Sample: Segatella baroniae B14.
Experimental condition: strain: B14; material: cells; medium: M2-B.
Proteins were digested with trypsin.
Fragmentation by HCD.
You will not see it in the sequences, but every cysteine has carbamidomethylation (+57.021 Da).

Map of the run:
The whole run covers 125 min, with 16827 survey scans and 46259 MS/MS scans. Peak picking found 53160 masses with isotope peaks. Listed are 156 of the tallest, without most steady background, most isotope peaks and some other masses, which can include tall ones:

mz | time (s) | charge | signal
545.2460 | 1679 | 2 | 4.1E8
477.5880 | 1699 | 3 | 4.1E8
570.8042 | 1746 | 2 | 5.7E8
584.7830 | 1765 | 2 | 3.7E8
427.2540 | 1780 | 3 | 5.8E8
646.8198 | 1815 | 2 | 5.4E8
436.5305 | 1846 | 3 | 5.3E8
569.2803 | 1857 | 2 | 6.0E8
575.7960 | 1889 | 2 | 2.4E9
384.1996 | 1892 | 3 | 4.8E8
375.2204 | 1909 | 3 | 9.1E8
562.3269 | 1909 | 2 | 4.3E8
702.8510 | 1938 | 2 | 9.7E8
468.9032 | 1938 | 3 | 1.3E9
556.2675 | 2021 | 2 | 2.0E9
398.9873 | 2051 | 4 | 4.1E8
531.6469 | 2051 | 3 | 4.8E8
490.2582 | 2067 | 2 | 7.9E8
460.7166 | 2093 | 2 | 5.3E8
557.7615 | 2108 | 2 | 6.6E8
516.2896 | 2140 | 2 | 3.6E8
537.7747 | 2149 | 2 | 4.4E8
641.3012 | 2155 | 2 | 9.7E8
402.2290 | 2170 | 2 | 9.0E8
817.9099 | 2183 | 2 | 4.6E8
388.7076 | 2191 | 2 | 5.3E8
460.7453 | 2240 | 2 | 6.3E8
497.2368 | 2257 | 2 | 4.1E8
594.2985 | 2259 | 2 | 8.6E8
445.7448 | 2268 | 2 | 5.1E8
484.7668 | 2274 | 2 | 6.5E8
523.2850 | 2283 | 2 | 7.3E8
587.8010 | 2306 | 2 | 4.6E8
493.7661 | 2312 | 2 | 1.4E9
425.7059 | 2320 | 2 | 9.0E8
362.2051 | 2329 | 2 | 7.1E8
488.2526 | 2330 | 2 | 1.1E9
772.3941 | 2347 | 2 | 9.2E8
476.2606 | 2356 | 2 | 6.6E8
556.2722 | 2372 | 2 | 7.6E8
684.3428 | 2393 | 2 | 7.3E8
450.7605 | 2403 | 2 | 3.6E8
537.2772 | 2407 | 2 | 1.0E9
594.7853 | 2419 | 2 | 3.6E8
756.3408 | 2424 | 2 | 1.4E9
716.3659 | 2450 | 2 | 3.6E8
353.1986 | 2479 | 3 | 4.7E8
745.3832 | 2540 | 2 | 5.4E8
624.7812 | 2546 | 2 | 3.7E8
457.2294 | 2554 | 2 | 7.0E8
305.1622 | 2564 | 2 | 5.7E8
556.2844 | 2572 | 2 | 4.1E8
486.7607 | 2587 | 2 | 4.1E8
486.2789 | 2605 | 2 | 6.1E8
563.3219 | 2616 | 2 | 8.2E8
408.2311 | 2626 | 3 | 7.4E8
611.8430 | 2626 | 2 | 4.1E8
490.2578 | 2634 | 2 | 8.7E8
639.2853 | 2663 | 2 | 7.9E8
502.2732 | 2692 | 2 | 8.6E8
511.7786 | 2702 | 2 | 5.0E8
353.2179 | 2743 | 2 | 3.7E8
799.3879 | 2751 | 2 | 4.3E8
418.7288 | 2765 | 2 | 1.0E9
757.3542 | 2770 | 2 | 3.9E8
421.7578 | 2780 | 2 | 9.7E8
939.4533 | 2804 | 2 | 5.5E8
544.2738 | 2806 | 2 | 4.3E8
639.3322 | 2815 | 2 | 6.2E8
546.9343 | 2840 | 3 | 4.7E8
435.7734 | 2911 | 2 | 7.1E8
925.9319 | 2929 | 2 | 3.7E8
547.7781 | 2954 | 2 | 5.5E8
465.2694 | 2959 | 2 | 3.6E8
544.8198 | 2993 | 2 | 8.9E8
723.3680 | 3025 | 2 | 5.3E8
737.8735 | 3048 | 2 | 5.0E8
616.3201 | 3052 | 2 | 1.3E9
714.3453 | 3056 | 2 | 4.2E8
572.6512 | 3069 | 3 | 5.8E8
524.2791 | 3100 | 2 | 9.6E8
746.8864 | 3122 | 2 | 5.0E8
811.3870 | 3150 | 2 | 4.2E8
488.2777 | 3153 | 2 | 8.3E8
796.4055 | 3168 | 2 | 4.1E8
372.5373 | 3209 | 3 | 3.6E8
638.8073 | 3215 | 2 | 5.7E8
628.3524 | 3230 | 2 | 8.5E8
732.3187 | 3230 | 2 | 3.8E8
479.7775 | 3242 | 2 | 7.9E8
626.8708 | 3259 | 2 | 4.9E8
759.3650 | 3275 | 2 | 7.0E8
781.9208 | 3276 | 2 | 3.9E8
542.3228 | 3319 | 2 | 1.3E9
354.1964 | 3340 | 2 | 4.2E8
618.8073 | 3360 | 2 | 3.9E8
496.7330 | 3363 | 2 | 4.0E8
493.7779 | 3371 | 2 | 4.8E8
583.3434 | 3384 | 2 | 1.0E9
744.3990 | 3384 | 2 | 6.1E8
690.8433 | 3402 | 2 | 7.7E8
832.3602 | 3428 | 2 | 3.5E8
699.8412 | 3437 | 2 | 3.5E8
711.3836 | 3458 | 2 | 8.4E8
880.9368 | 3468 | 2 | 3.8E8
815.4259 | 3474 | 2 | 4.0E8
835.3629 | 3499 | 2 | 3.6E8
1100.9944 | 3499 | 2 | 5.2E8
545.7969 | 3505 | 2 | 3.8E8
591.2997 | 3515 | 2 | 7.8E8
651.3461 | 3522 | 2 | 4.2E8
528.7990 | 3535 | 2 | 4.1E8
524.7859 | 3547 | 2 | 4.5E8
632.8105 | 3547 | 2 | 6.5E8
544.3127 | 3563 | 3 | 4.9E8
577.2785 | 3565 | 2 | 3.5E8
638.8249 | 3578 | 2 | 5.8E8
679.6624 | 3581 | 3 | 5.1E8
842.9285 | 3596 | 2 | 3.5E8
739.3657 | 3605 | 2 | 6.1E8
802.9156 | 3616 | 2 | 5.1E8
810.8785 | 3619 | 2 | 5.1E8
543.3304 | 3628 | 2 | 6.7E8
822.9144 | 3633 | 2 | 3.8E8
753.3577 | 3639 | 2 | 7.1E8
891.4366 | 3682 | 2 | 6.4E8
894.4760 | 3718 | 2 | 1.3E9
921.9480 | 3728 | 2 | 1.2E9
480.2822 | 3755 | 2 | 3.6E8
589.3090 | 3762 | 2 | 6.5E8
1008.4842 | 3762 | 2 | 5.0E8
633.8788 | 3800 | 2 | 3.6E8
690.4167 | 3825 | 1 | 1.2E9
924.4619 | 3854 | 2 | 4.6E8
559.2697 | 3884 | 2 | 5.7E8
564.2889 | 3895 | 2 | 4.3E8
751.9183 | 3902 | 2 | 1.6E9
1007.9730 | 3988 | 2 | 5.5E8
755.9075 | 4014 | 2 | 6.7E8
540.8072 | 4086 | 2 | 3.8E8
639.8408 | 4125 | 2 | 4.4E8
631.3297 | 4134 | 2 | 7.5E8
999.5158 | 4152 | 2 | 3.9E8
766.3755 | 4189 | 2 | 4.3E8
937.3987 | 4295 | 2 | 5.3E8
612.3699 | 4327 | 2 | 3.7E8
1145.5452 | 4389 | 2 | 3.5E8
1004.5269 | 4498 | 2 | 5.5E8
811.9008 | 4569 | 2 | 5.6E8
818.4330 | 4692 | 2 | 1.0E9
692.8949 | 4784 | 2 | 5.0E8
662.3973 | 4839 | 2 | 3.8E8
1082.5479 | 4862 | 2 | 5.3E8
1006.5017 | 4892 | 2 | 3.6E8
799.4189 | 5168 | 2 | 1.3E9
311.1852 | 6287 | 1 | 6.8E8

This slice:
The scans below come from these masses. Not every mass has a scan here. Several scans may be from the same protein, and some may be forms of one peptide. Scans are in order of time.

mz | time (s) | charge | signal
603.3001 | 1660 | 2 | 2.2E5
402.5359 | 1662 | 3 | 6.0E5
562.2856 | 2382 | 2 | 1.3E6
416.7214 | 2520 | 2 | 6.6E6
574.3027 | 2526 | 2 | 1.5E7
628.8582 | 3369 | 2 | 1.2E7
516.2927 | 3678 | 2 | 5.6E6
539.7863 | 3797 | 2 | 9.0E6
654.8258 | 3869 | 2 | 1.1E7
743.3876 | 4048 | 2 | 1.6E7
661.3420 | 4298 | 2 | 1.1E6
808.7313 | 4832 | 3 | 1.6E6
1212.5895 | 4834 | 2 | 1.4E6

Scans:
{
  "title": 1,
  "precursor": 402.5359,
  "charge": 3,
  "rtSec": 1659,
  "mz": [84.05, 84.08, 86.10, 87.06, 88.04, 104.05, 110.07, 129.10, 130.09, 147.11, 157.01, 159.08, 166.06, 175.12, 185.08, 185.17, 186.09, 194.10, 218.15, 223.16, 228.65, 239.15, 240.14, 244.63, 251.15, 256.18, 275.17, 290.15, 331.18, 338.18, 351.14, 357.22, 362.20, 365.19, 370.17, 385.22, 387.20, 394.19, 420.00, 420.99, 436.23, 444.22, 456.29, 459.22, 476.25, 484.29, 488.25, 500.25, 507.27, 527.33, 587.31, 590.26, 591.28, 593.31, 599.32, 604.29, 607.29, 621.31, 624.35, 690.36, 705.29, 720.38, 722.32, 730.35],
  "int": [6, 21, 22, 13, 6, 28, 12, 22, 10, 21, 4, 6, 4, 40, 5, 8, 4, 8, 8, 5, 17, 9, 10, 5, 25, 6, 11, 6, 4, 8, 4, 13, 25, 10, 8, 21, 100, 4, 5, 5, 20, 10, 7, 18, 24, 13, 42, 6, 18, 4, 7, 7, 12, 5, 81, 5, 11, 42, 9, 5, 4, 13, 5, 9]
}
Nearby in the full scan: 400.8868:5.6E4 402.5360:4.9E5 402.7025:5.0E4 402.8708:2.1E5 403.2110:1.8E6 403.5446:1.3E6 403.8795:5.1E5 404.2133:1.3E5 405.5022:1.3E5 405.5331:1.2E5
Match: VREVDMNSGAK, 99%
From: Putative endo-1,4-beta-xylanase XynD (PBR_1374, D7SFG6, Segatella baroniae)
Fragment matches: 147.11 y1 | 218.15 y2 | 275.17 y3 | 362.20 y4 | 476.25 y5 | 607.29 y6 | 722.32 y7 | 256.18 b2 | 385.22 b3 | 484.29 b4 | 599.32 b5 | 730.35 b6 | 129.10 y1-H2O | 130.09 y1-NH3 | 459.22 y5-NH3 | 590.26 y6-NH3 | 705.29 y7-NH3 | 239.15 b2-NH3 | 357.22 a3 | 456.29 a4 | 500.25 int(REVD) | 84.05 imm(E-H2O) | 84.08 imm(K-NH3) | 87.06 imm(N) | 88.04 imm(D) | 104.05 imm(M)
Likely interfering peptide: LHNAANVTPDR (3+, m/z 403.21): 175.12 y1 | 251.15 b2 | 290.15 y2 | 365.19 b3 | 387.20 y3 | 436.23 b4 | 488.25 y4 | 507.27 b5 | 587.31 y5 | 621.31 b6 | 720.38 b7

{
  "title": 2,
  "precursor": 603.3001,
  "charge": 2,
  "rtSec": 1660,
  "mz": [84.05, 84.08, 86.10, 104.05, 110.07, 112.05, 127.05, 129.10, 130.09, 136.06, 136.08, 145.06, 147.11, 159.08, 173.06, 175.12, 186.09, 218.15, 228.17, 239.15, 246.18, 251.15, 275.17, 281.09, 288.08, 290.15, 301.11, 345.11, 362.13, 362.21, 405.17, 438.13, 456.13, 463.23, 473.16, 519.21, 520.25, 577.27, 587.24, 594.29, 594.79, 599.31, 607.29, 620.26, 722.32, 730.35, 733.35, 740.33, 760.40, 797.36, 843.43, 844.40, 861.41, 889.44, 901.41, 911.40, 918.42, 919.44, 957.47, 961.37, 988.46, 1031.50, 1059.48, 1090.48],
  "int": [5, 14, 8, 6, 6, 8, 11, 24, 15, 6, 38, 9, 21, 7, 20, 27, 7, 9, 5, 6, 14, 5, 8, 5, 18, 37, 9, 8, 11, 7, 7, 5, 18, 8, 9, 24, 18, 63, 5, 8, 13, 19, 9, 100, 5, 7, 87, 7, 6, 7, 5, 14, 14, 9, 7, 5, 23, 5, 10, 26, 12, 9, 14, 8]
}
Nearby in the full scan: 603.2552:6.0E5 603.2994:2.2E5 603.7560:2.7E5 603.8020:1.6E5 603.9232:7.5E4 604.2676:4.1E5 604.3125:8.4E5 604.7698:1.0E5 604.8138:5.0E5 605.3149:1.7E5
Same neutral mass as scan 1, at another charge and at about the same time. The peaks in common include that scan's b5, b6, y1, y2, y3, y4, y6 and y7.
Match: VREVDMNSGAK, 99%
From: Putative endo-1,4-beta-xylanase XynD (PBR_1374, D7SFG6, Segatella baroniae)
Fragment matches: 147.11 y1 | 218.15 y2 | 275.17 y3 | 362.21 y4 | 607.29 y6 | 722.32 y7 | 599.31 b5 | 730.35 b6 | 844.40 b7 | 988.46 b9 | 1059.48 b10 | 129.10 y1-H2O | 130.09 y1-NH3 | 239.15 b2-NH3 | 1031.50 a10 | 594.29 p-H2O++ | 594.79 p-NH3++ | 84.05 imm(E-H2O) | 84.08 imm(K-NH3) | 104.05 imm(M)

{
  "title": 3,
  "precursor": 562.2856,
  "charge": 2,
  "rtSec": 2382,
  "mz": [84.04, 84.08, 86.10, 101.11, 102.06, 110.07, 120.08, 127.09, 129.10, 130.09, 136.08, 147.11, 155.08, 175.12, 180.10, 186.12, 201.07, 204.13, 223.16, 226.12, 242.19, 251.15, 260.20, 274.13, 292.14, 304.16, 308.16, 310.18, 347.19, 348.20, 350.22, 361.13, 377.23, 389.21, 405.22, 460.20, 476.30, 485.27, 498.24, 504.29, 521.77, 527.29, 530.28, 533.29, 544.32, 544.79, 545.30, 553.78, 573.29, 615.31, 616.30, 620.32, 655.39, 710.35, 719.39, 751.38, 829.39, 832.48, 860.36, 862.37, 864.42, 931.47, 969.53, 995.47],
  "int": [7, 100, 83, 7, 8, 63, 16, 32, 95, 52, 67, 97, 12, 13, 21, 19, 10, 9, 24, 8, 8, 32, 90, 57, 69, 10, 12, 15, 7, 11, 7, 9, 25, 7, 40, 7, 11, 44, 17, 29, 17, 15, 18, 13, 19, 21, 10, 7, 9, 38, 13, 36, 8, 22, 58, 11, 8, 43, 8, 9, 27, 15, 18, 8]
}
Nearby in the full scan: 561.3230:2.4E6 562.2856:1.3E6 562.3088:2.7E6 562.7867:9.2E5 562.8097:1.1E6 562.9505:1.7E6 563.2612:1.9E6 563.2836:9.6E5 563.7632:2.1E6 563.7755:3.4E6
Match: KPM(ox)GPWTYK, 98%
From: Putative endo-1,4-beta-xylanase XynD (PBR_1374, D7SFG6, Segatella baroniae)
Fragment matches: 147.11 y1 | 310.18 y2 | 751.38 y6 | 995.47 y8 | 498.24 y8++ | 129.10 y1-H2O | 130.09 y1-NH3 | 931.47 y8-CH4SO | 101.11 a1 | 530.28 p-CH4SO++ | 553.78 p-NH3++ | 84.08 imm(K-NH3) | 136.08 imm(Y)

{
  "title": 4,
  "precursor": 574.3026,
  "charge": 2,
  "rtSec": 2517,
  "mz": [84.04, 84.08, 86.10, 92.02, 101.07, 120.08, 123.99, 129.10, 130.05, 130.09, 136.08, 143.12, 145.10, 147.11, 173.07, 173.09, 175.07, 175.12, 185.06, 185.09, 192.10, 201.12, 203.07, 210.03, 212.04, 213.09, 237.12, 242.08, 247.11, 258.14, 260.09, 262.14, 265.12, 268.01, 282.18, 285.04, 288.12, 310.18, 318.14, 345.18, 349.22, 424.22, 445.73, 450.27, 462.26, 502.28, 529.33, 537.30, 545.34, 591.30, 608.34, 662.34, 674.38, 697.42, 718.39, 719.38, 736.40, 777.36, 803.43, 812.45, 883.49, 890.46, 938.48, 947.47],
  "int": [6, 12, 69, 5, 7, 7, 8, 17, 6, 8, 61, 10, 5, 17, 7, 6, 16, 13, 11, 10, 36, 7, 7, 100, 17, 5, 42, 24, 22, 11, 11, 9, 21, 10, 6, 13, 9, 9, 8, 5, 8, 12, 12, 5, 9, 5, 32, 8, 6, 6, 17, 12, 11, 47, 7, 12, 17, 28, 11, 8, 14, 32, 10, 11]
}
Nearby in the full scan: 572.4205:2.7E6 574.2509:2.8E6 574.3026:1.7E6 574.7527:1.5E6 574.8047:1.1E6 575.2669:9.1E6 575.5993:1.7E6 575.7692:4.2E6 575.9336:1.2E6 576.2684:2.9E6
Match: YTADPAPLATK, 99%
From: Putative endo-1,4-beta-xylanase XynD (PBR_1374, D7SFG6, Segatella baroniae)
Fragment matches: 147.11 y1 | 529.33 y5 | 697.42 y7 | 349.22 y7++ | 812.45 y8 | 883.49 y9 | 265.12 b2 | 129.10 y1-H2O | 130.09 y1-NH3 | 247.11 b2-H2O | 318.14 b3-H2O | 237.12 a2 | 282.18 int(APL) | 288.12 int(TAD) | 450.27 int(PAPLA) | 84.08 imm(K-NH3) | 86.10 imm(L/I) | 136.08 imm(Y)
Likely interfering peptide: DSGLDAESIDK (2+, m/z 575.27): 203.07 b2 | 260.09 b3 | 262.14 y2 | 462.26 y4 | 591.30 y5 | 662.34 y6 | 777.36 y7 | 947.47 y9

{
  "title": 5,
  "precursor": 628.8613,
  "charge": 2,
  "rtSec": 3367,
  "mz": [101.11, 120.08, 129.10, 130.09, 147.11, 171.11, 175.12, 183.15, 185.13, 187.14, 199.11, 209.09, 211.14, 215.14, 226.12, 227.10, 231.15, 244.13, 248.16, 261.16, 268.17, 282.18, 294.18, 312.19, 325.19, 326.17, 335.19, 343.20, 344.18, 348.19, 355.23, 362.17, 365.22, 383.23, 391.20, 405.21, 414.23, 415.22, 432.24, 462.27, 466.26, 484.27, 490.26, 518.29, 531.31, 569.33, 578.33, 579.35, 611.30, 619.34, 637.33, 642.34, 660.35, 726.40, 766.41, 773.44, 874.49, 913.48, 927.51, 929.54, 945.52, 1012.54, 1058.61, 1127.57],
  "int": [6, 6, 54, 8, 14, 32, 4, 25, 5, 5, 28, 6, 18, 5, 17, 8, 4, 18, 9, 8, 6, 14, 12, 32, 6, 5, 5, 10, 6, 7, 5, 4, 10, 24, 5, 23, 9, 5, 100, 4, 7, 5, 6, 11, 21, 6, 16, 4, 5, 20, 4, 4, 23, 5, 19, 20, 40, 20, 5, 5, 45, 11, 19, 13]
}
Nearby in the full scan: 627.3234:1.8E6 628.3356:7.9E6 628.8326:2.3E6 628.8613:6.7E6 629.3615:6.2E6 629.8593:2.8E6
Match: TPLATIEVPSTK, 90%
From: Putative endo-1,4-beta-xylanase XynD (PBR_1374, D7SFG6, Segatella baroniae)
Fragment matches: 147.11 y1 | 248.16 y2 | 335.19 y3 | 432.24 y4 | 531.31 y5 | 660.35 y6 | 773.44 y7 | 874.49 y8 | 945.52 y9 | 1058.61 y10 | 578.33 y11++ | 199.11 b2 | 312.19 b3 | 383.23 b4 | 484.27 b5 | 726.40 b7 | 129.10 y1-H2O | 130.09 y1-NH3 | 414.23 y4-H2O | 415.22 y4-NH3 | 642.34 y6-H2O | 927.51 y9-H2O | 569.33 y11-H2O++ | 294.18 b3-H2O | 365.22 b4-H2O | 466.26 b5-H2O | 579.35 b6-H2O | 171.11 a2 | 355.23 a4 | 183.15 int(PL-CO) | 185.13 int(LA) | 187.14 int(TI-CO) | 211.14 int(PL) | 215.14 int(TI) | 282.18 int(PLA) | 326.17 int(EVP) | 344.18 int(TIE) | 101.11 imm(K)
Likely interfering peptide: KDVFFTIGSNK (2+, m/z 628.33): 244.13 b2 | 261.16 y2 | 343.20 b3 | 348.19 y3 | 405.21 y4 | 490.26 b4 | 518.29 y5 | 619.34 y6 | 637.33 b5 | 766.41 y7 | 913.48 y8 | 1012.54 y9 | 1127.57 y10

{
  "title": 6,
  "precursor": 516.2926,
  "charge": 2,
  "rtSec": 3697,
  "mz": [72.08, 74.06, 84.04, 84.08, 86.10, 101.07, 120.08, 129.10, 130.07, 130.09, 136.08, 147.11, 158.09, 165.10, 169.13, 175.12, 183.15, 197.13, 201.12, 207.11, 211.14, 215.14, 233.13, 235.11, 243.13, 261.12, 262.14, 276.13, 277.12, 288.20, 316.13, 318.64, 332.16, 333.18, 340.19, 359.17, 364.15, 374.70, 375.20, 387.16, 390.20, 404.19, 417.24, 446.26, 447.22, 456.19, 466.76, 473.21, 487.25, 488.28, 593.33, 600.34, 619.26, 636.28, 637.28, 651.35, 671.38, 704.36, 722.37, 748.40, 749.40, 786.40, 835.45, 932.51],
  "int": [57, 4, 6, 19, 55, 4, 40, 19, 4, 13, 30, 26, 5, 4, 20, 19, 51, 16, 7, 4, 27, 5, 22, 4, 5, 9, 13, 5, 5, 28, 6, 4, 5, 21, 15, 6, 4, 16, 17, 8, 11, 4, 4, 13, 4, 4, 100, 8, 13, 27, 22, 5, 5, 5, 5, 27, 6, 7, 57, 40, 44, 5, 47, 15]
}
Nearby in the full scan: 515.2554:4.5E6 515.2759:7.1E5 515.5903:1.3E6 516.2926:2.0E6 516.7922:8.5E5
Match: VPLEFIADK, 99%
From: Phospholipid/glycerol acyltransferase domain-containing protein (PBR_2330, D8DU59, Segatella baroniae)
Fragment matches: 147.11 y1 | 262.14 y2 | 333.18 y3 | 446.26 y4 | 593.33 y5 | 722.37 y6 | 835.45 y7 | 932.51 y8 | 466.76 y8++ | 197.13 b2 | 129.10 y1-H2O | 130.09 y1-NH3 | 704.36 y6-H2O | 169.13 a2 | 183.15 int(PL-CO) | 211.14 int(PL) | 215.14 int(LE-CO) | 243.13 int(LE) | 277.12 int(EF) | 340.19 int(PLE) | 390.20 int(LEF) | 447.22 int(FIAD) | 487.25 int(PLEF) | 600.34 int(PLEFI) | 671.38 int(PLEFIA) | 72.08 imm(V) | 84.04 imm(E-H2O) | 84.08 imm(K-NH3) | 86.10 imm(L/I) | 120.08 imm(F)
Likely interfering peptide: QGFAYSAAPYAEIR (3+, m/z 515.25): 175.12 y1 | 288.20 y2 | 404.19 b4 | 417.24 y3 | 488.28 y4 | 651.35 y5 | 748.40 y6

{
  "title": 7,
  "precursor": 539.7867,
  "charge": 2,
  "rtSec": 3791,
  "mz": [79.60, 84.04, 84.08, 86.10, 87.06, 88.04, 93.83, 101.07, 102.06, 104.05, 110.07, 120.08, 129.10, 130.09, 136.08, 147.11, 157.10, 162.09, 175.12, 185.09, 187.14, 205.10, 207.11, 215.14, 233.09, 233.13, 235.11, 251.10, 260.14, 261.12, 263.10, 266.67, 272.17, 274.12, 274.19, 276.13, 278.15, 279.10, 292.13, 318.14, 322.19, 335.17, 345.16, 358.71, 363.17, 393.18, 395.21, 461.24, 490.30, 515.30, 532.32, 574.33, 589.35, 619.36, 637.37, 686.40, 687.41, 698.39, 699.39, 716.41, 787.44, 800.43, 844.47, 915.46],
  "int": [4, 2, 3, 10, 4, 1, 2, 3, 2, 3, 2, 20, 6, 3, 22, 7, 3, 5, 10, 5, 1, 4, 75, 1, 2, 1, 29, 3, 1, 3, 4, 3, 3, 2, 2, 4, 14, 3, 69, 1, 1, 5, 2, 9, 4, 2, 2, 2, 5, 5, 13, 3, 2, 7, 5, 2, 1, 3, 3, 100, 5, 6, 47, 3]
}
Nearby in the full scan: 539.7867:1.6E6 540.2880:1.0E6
Match: SFGAPSPLFR, 99%
From: Putative endo-1,4-beta-xylanase XynD (PBR_1374, D7SFG6, Segatella baroniae)
Fragment matches: 175.12 y1 | 322.19 y2 | 532.32 y4 | 619.36 y5 | 716.41 y6 | 358.71 y6++ | 787.44 y7 | 844.47 y8 | 235.11 b2 | 292.13 b3 | 363.17 b4 | 515.30 y4-NH3 | 698.39 y6-H2O | 699.39 y6-NH3 | 274.12 b3-H2O | 345.16 b4-H2O | 207.11 a2 | 335.17 a4 | 157.10 int(PS-CO) | 185.09 int(PS) | 205.10 int(FG) | 276.13 int(FGA) | 86.10 imm(L/I) | 120.08 imm(F)

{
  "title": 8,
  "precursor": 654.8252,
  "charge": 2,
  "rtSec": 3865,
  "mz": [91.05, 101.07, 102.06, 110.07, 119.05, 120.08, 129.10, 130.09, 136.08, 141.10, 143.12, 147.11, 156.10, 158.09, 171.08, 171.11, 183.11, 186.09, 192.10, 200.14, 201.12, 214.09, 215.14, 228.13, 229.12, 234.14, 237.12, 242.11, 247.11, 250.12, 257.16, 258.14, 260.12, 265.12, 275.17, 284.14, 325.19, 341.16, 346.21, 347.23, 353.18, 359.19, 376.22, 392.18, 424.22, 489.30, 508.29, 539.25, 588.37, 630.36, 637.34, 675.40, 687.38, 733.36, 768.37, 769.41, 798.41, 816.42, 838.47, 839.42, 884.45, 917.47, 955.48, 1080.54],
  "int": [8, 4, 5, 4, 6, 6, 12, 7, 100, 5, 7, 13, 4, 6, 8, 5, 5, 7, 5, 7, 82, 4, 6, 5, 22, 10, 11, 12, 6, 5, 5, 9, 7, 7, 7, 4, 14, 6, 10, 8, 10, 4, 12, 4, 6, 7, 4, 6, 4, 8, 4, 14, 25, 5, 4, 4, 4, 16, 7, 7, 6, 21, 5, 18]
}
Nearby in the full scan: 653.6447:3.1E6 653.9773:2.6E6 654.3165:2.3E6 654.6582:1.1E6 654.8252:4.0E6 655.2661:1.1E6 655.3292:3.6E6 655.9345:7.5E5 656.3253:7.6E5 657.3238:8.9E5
Match: DIYTEGPWLSK, 99%
From: Putative endo-1,4-beta-xylanase XynD (PBR_1374, D7SFG6, Segatella baroniae)
Fragment matches: 147.11 y1 | 234.14 y2 | 347.23 y3 | 630.36 y5 | 687.38 y6 | 816.42 y7 | 917.47 y8 | 1080.54 y9 | 229.12 b2 | 392.18 b3 | 129.10 y1-H2O | 130.09 y1-NH3 | 798.41 y7-H2O | 201.12 a2 | 237.12 int(YT-CO) | 247.11 int(YT-H2O) | 265.12 int(YT) | 284.14 int(PW) | 102.06 imm(E) | 136.08 imm(Y)

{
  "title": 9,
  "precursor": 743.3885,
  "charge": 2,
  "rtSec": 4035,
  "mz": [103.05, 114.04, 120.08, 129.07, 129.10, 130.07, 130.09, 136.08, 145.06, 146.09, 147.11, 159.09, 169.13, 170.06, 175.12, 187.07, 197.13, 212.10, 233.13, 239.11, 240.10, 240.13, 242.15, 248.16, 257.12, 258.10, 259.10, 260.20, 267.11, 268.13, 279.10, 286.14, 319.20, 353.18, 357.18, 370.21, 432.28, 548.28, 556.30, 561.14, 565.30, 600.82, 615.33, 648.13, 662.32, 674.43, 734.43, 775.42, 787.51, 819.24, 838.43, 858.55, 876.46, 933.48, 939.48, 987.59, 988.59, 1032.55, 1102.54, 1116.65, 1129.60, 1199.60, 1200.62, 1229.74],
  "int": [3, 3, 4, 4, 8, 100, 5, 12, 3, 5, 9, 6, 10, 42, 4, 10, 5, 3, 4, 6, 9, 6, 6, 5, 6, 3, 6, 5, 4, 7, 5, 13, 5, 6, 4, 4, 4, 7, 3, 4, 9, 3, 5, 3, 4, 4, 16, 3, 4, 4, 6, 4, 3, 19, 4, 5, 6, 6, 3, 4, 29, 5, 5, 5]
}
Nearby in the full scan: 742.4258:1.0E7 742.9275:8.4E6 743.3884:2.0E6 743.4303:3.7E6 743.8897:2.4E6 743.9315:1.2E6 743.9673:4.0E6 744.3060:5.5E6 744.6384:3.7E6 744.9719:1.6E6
Match: EGVAPVGTLNPFER, 99%
From: Putative endo-1,4-beta-xylanase XynD (PBR_1374, D7SFG6, Segatella baroniae)
Fragment matches: 175.12 y1 | 548.28 y4 | 662.32 y5 | 876.46 y7 | 933.48 y8 | 1032.55 y9 | 1129.60 y10 | 565.30 y10++ | 600.82 y11++ | 187.07 b2 | 286.14 b3 | 357.18 b4 | 556.30 y10-H2O++ | 268.13 b3-H2O | 120.08 imm(F)

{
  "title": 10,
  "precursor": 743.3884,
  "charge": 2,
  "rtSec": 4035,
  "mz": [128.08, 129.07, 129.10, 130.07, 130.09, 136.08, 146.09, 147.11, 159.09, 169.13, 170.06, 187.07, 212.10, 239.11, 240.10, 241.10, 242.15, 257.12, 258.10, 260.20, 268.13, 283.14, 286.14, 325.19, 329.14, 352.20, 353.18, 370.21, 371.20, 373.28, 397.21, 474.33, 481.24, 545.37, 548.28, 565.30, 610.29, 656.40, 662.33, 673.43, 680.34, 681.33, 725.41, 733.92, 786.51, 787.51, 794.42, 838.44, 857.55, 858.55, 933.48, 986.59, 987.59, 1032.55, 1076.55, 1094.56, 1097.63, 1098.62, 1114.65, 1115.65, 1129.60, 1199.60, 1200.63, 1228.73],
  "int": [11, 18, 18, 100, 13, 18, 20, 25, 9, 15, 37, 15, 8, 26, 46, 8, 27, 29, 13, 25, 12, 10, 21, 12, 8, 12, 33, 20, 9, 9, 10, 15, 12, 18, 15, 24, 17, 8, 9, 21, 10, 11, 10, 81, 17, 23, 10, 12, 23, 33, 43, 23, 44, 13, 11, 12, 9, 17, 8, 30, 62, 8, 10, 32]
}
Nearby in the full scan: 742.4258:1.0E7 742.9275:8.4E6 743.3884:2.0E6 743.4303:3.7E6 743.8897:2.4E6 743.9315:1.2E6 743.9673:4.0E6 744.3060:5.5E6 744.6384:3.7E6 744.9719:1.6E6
The same precursor as scan 9 and at about the same time. Shared peaks include scan 9's b2, b3, y4, y5, y8, y9, y10 and y10++.
Match: EGVAPVGTLNPFER, 99%
From: Putative endo-1,4-beta-xylanase XynD (PBR_1374, D7SFG6, Segatella baroniae)
Fragment matches: 548.28 y4 | 662.33 y5 | 933.48 y8 | 1032.55 y9 | 1129.60 y10 | 565.30 y10++ | 1200.63 y11 | 187.07 b2 | 286.14 b3 | 268.13 b3-H2O
Likely interfering peptide: QQLQEAIQATILK (2+, m/z 742.43): 147.11 y1 | 257.12 b2 | 260.20 y2 | 370.21 b3 | 373.28 y3 | 474.33 y4 | 545.37 y5 | 673.43 y6 | 786.51 y7 | 857.55 y8 | 986.59 y9 | 1114.65 y10

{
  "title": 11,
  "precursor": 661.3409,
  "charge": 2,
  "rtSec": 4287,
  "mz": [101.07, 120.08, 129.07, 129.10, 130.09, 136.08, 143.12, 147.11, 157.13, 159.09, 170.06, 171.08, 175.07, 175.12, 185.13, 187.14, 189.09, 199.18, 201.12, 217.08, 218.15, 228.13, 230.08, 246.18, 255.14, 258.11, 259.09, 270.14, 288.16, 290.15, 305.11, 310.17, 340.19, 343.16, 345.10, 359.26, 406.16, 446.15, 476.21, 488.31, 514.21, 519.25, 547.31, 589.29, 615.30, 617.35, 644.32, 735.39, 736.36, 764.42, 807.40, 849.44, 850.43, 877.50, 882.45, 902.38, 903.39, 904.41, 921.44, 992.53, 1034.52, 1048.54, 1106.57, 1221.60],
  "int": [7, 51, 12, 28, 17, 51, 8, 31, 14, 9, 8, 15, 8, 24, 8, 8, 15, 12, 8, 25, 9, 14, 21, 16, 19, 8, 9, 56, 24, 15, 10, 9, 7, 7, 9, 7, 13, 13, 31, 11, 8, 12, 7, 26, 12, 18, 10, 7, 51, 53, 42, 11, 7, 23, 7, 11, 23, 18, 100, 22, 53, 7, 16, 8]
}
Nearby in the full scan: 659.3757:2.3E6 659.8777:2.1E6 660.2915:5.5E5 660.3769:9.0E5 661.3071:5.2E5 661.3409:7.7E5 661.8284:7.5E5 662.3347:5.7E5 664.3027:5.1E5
Match: SSIINAFIGEDR, 99%
From: GTPase Der (engA, D8DVI8, Segatella baroniae)
Fragment matches: 175.12 y1 | 290.15 y2 | 476.21 y4 | 589.29 y5 | 736.36 y6 | 807.40 y7 | 921.44 y8 | 1034.52 y9 | 175.07 b2 | 288.16 b3 | 904.41 y8-NH3 | 270.14 b3-H2O | 201.12 int(SI) | 228.13 int(IN) | 120.08 imm(F)

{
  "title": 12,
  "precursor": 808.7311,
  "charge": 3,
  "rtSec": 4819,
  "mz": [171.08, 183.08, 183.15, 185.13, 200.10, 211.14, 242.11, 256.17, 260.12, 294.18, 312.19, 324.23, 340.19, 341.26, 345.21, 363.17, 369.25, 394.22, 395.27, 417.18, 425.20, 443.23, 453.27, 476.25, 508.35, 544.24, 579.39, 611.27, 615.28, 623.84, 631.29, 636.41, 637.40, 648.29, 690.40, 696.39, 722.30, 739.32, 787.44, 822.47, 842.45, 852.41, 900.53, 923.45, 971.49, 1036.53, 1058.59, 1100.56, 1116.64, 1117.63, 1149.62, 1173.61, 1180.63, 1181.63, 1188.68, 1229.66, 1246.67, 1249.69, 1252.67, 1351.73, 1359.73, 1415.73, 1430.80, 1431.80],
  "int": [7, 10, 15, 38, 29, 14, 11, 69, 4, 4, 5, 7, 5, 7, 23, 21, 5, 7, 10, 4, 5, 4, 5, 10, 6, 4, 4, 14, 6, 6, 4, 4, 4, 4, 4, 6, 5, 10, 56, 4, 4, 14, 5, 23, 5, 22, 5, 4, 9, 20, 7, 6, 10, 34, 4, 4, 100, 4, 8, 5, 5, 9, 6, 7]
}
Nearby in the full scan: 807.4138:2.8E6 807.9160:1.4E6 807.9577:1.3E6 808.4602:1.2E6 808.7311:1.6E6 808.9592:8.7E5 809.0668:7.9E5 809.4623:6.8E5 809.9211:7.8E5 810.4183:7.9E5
Match: STAIEEFTWNADGTIPTIMPTK with an M+1 precursor, 85%
From: Putative endo-1,4-beta-xylanase XynD (PBR_1374, D7SFG6, Segatella baroniae)
Fragment matches: 345.21 y3 | 476.25 y4 | 787.44 y7 | 394.22 y7++ | 1058.59 y10 | 1173.61 y11 | 260.12 b3 | 631.29 b6 | 171.08 b2-H2O | 242.11 b3-H2O

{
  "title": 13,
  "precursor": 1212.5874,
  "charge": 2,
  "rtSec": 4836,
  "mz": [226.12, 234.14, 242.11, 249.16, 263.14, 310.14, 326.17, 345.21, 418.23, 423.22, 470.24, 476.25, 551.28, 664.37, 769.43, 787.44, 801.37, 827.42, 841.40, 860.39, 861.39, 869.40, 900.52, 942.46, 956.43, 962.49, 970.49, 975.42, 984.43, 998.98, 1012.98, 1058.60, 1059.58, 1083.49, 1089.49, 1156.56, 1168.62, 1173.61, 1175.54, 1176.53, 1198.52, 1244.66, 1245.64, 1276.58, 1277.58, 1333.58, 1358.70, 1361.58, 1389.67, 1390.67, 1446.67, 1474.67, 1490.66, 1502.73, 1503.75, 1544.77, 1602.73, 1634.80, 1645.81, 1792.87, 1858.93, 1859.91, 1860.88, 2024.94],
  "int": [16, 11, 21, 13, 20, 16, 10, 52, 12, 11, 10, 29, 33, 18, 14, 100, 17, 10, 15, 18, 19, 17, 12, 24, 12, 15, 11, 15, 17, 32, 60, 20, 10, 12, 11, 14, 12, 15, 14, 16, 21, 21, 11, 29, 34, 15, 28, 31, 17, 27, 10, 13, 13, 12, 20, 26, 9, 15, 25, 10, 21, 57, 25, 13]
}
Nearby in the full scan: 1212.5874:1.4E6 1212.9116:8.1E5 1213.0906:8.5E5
Match: STAIEEFTWNADGTIPTIMPTK with an M+1 precursor, 99%
From: Putative endo-1,4-beta-xylanase XynD (PBR_1374, D7SFG6, Segatella baroniae)
Fragment matches: 345.21 y3 | 476.25 y4 | 787.44 y7 | 900.52 y8 | 1058.60 y10 | 1173.61 y11 | 1244.66 y12 | 1358.70 y13 | 1544.77 y14 | 1645.81 y15 | 1792.87 y16 | 769.43 y7-H2O | 242.11 b3-H2O | 861.39 b8-H2O

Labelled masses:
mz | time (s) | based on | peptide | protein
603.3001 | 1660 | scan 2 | VREVDMNSGAK | Putative endo-1,4-beta-xylanase XynD (D7SFG6)
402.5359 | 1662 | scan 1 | VREVDMNSGAK | Putative endo-1,4-beta-xylanase XynD (D7SFG6)
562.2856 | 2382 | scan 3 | KPM(ox)GPWTYK | Putative endo-1,4-beta-xylanase XynD (D7SFG6)
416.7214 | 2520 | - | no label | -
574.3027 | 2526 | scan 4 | YTADPAPLATK | Putative endo-1,4-beta-xylanase XynD (D7SFG6)
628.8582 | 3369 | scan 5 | TPLATIEVPSTK | Putative endo-1,4-beta-xylanase XynD (D7SFG6)
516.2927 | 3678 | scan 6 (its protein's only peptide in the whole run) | VPLEFIADK | Phospholipid/glycerol acyltransferase domain-containing protein (D8DU59) (rests on one peptide)
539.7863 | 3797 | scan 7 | SFGAPSPLFR | Putative endo-1,4-beta-xylanase XynD (D7SFG6)
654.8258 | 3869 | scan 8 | DIYTEGPWLSK | Putative endo-1,4-beta-xylanase XynD (D7SFG6)
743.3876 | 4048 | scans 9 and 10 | EGVAPVGTLNPFER | Putative endo-1,4-beta-xylanase XynD (D7SFG6)
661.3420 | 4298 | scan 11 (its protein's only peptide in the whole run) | SSIINAFIGEDR | engA (rests on one peptide)
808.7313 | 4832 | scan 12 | STAIEEFTWNADGTIPTIMPTK with an M+1 precursor | Putative endo-1,4-beta-xylanase XynD (D7SFG6)
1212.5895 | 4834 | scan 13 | STAIEEFTWNADGTIPTIMPTK with an M+1 precursor | Putative endo-1,4-beta-xylanase XynD (D7SFG6)

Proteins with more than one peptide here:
- Scans 1, 2, 3, 4, 5, 7, 8, 9, 10, 12 and 13: 8 peptides of Putative endo-1,4-beta-xylanase XynD (PBR_1374, D7SFG6, Segatella baroniae). These scans cover residues 27-37, 191-200, 212-222, 247-255, 299-334, 369-379 and 404-415 of its 458 residues.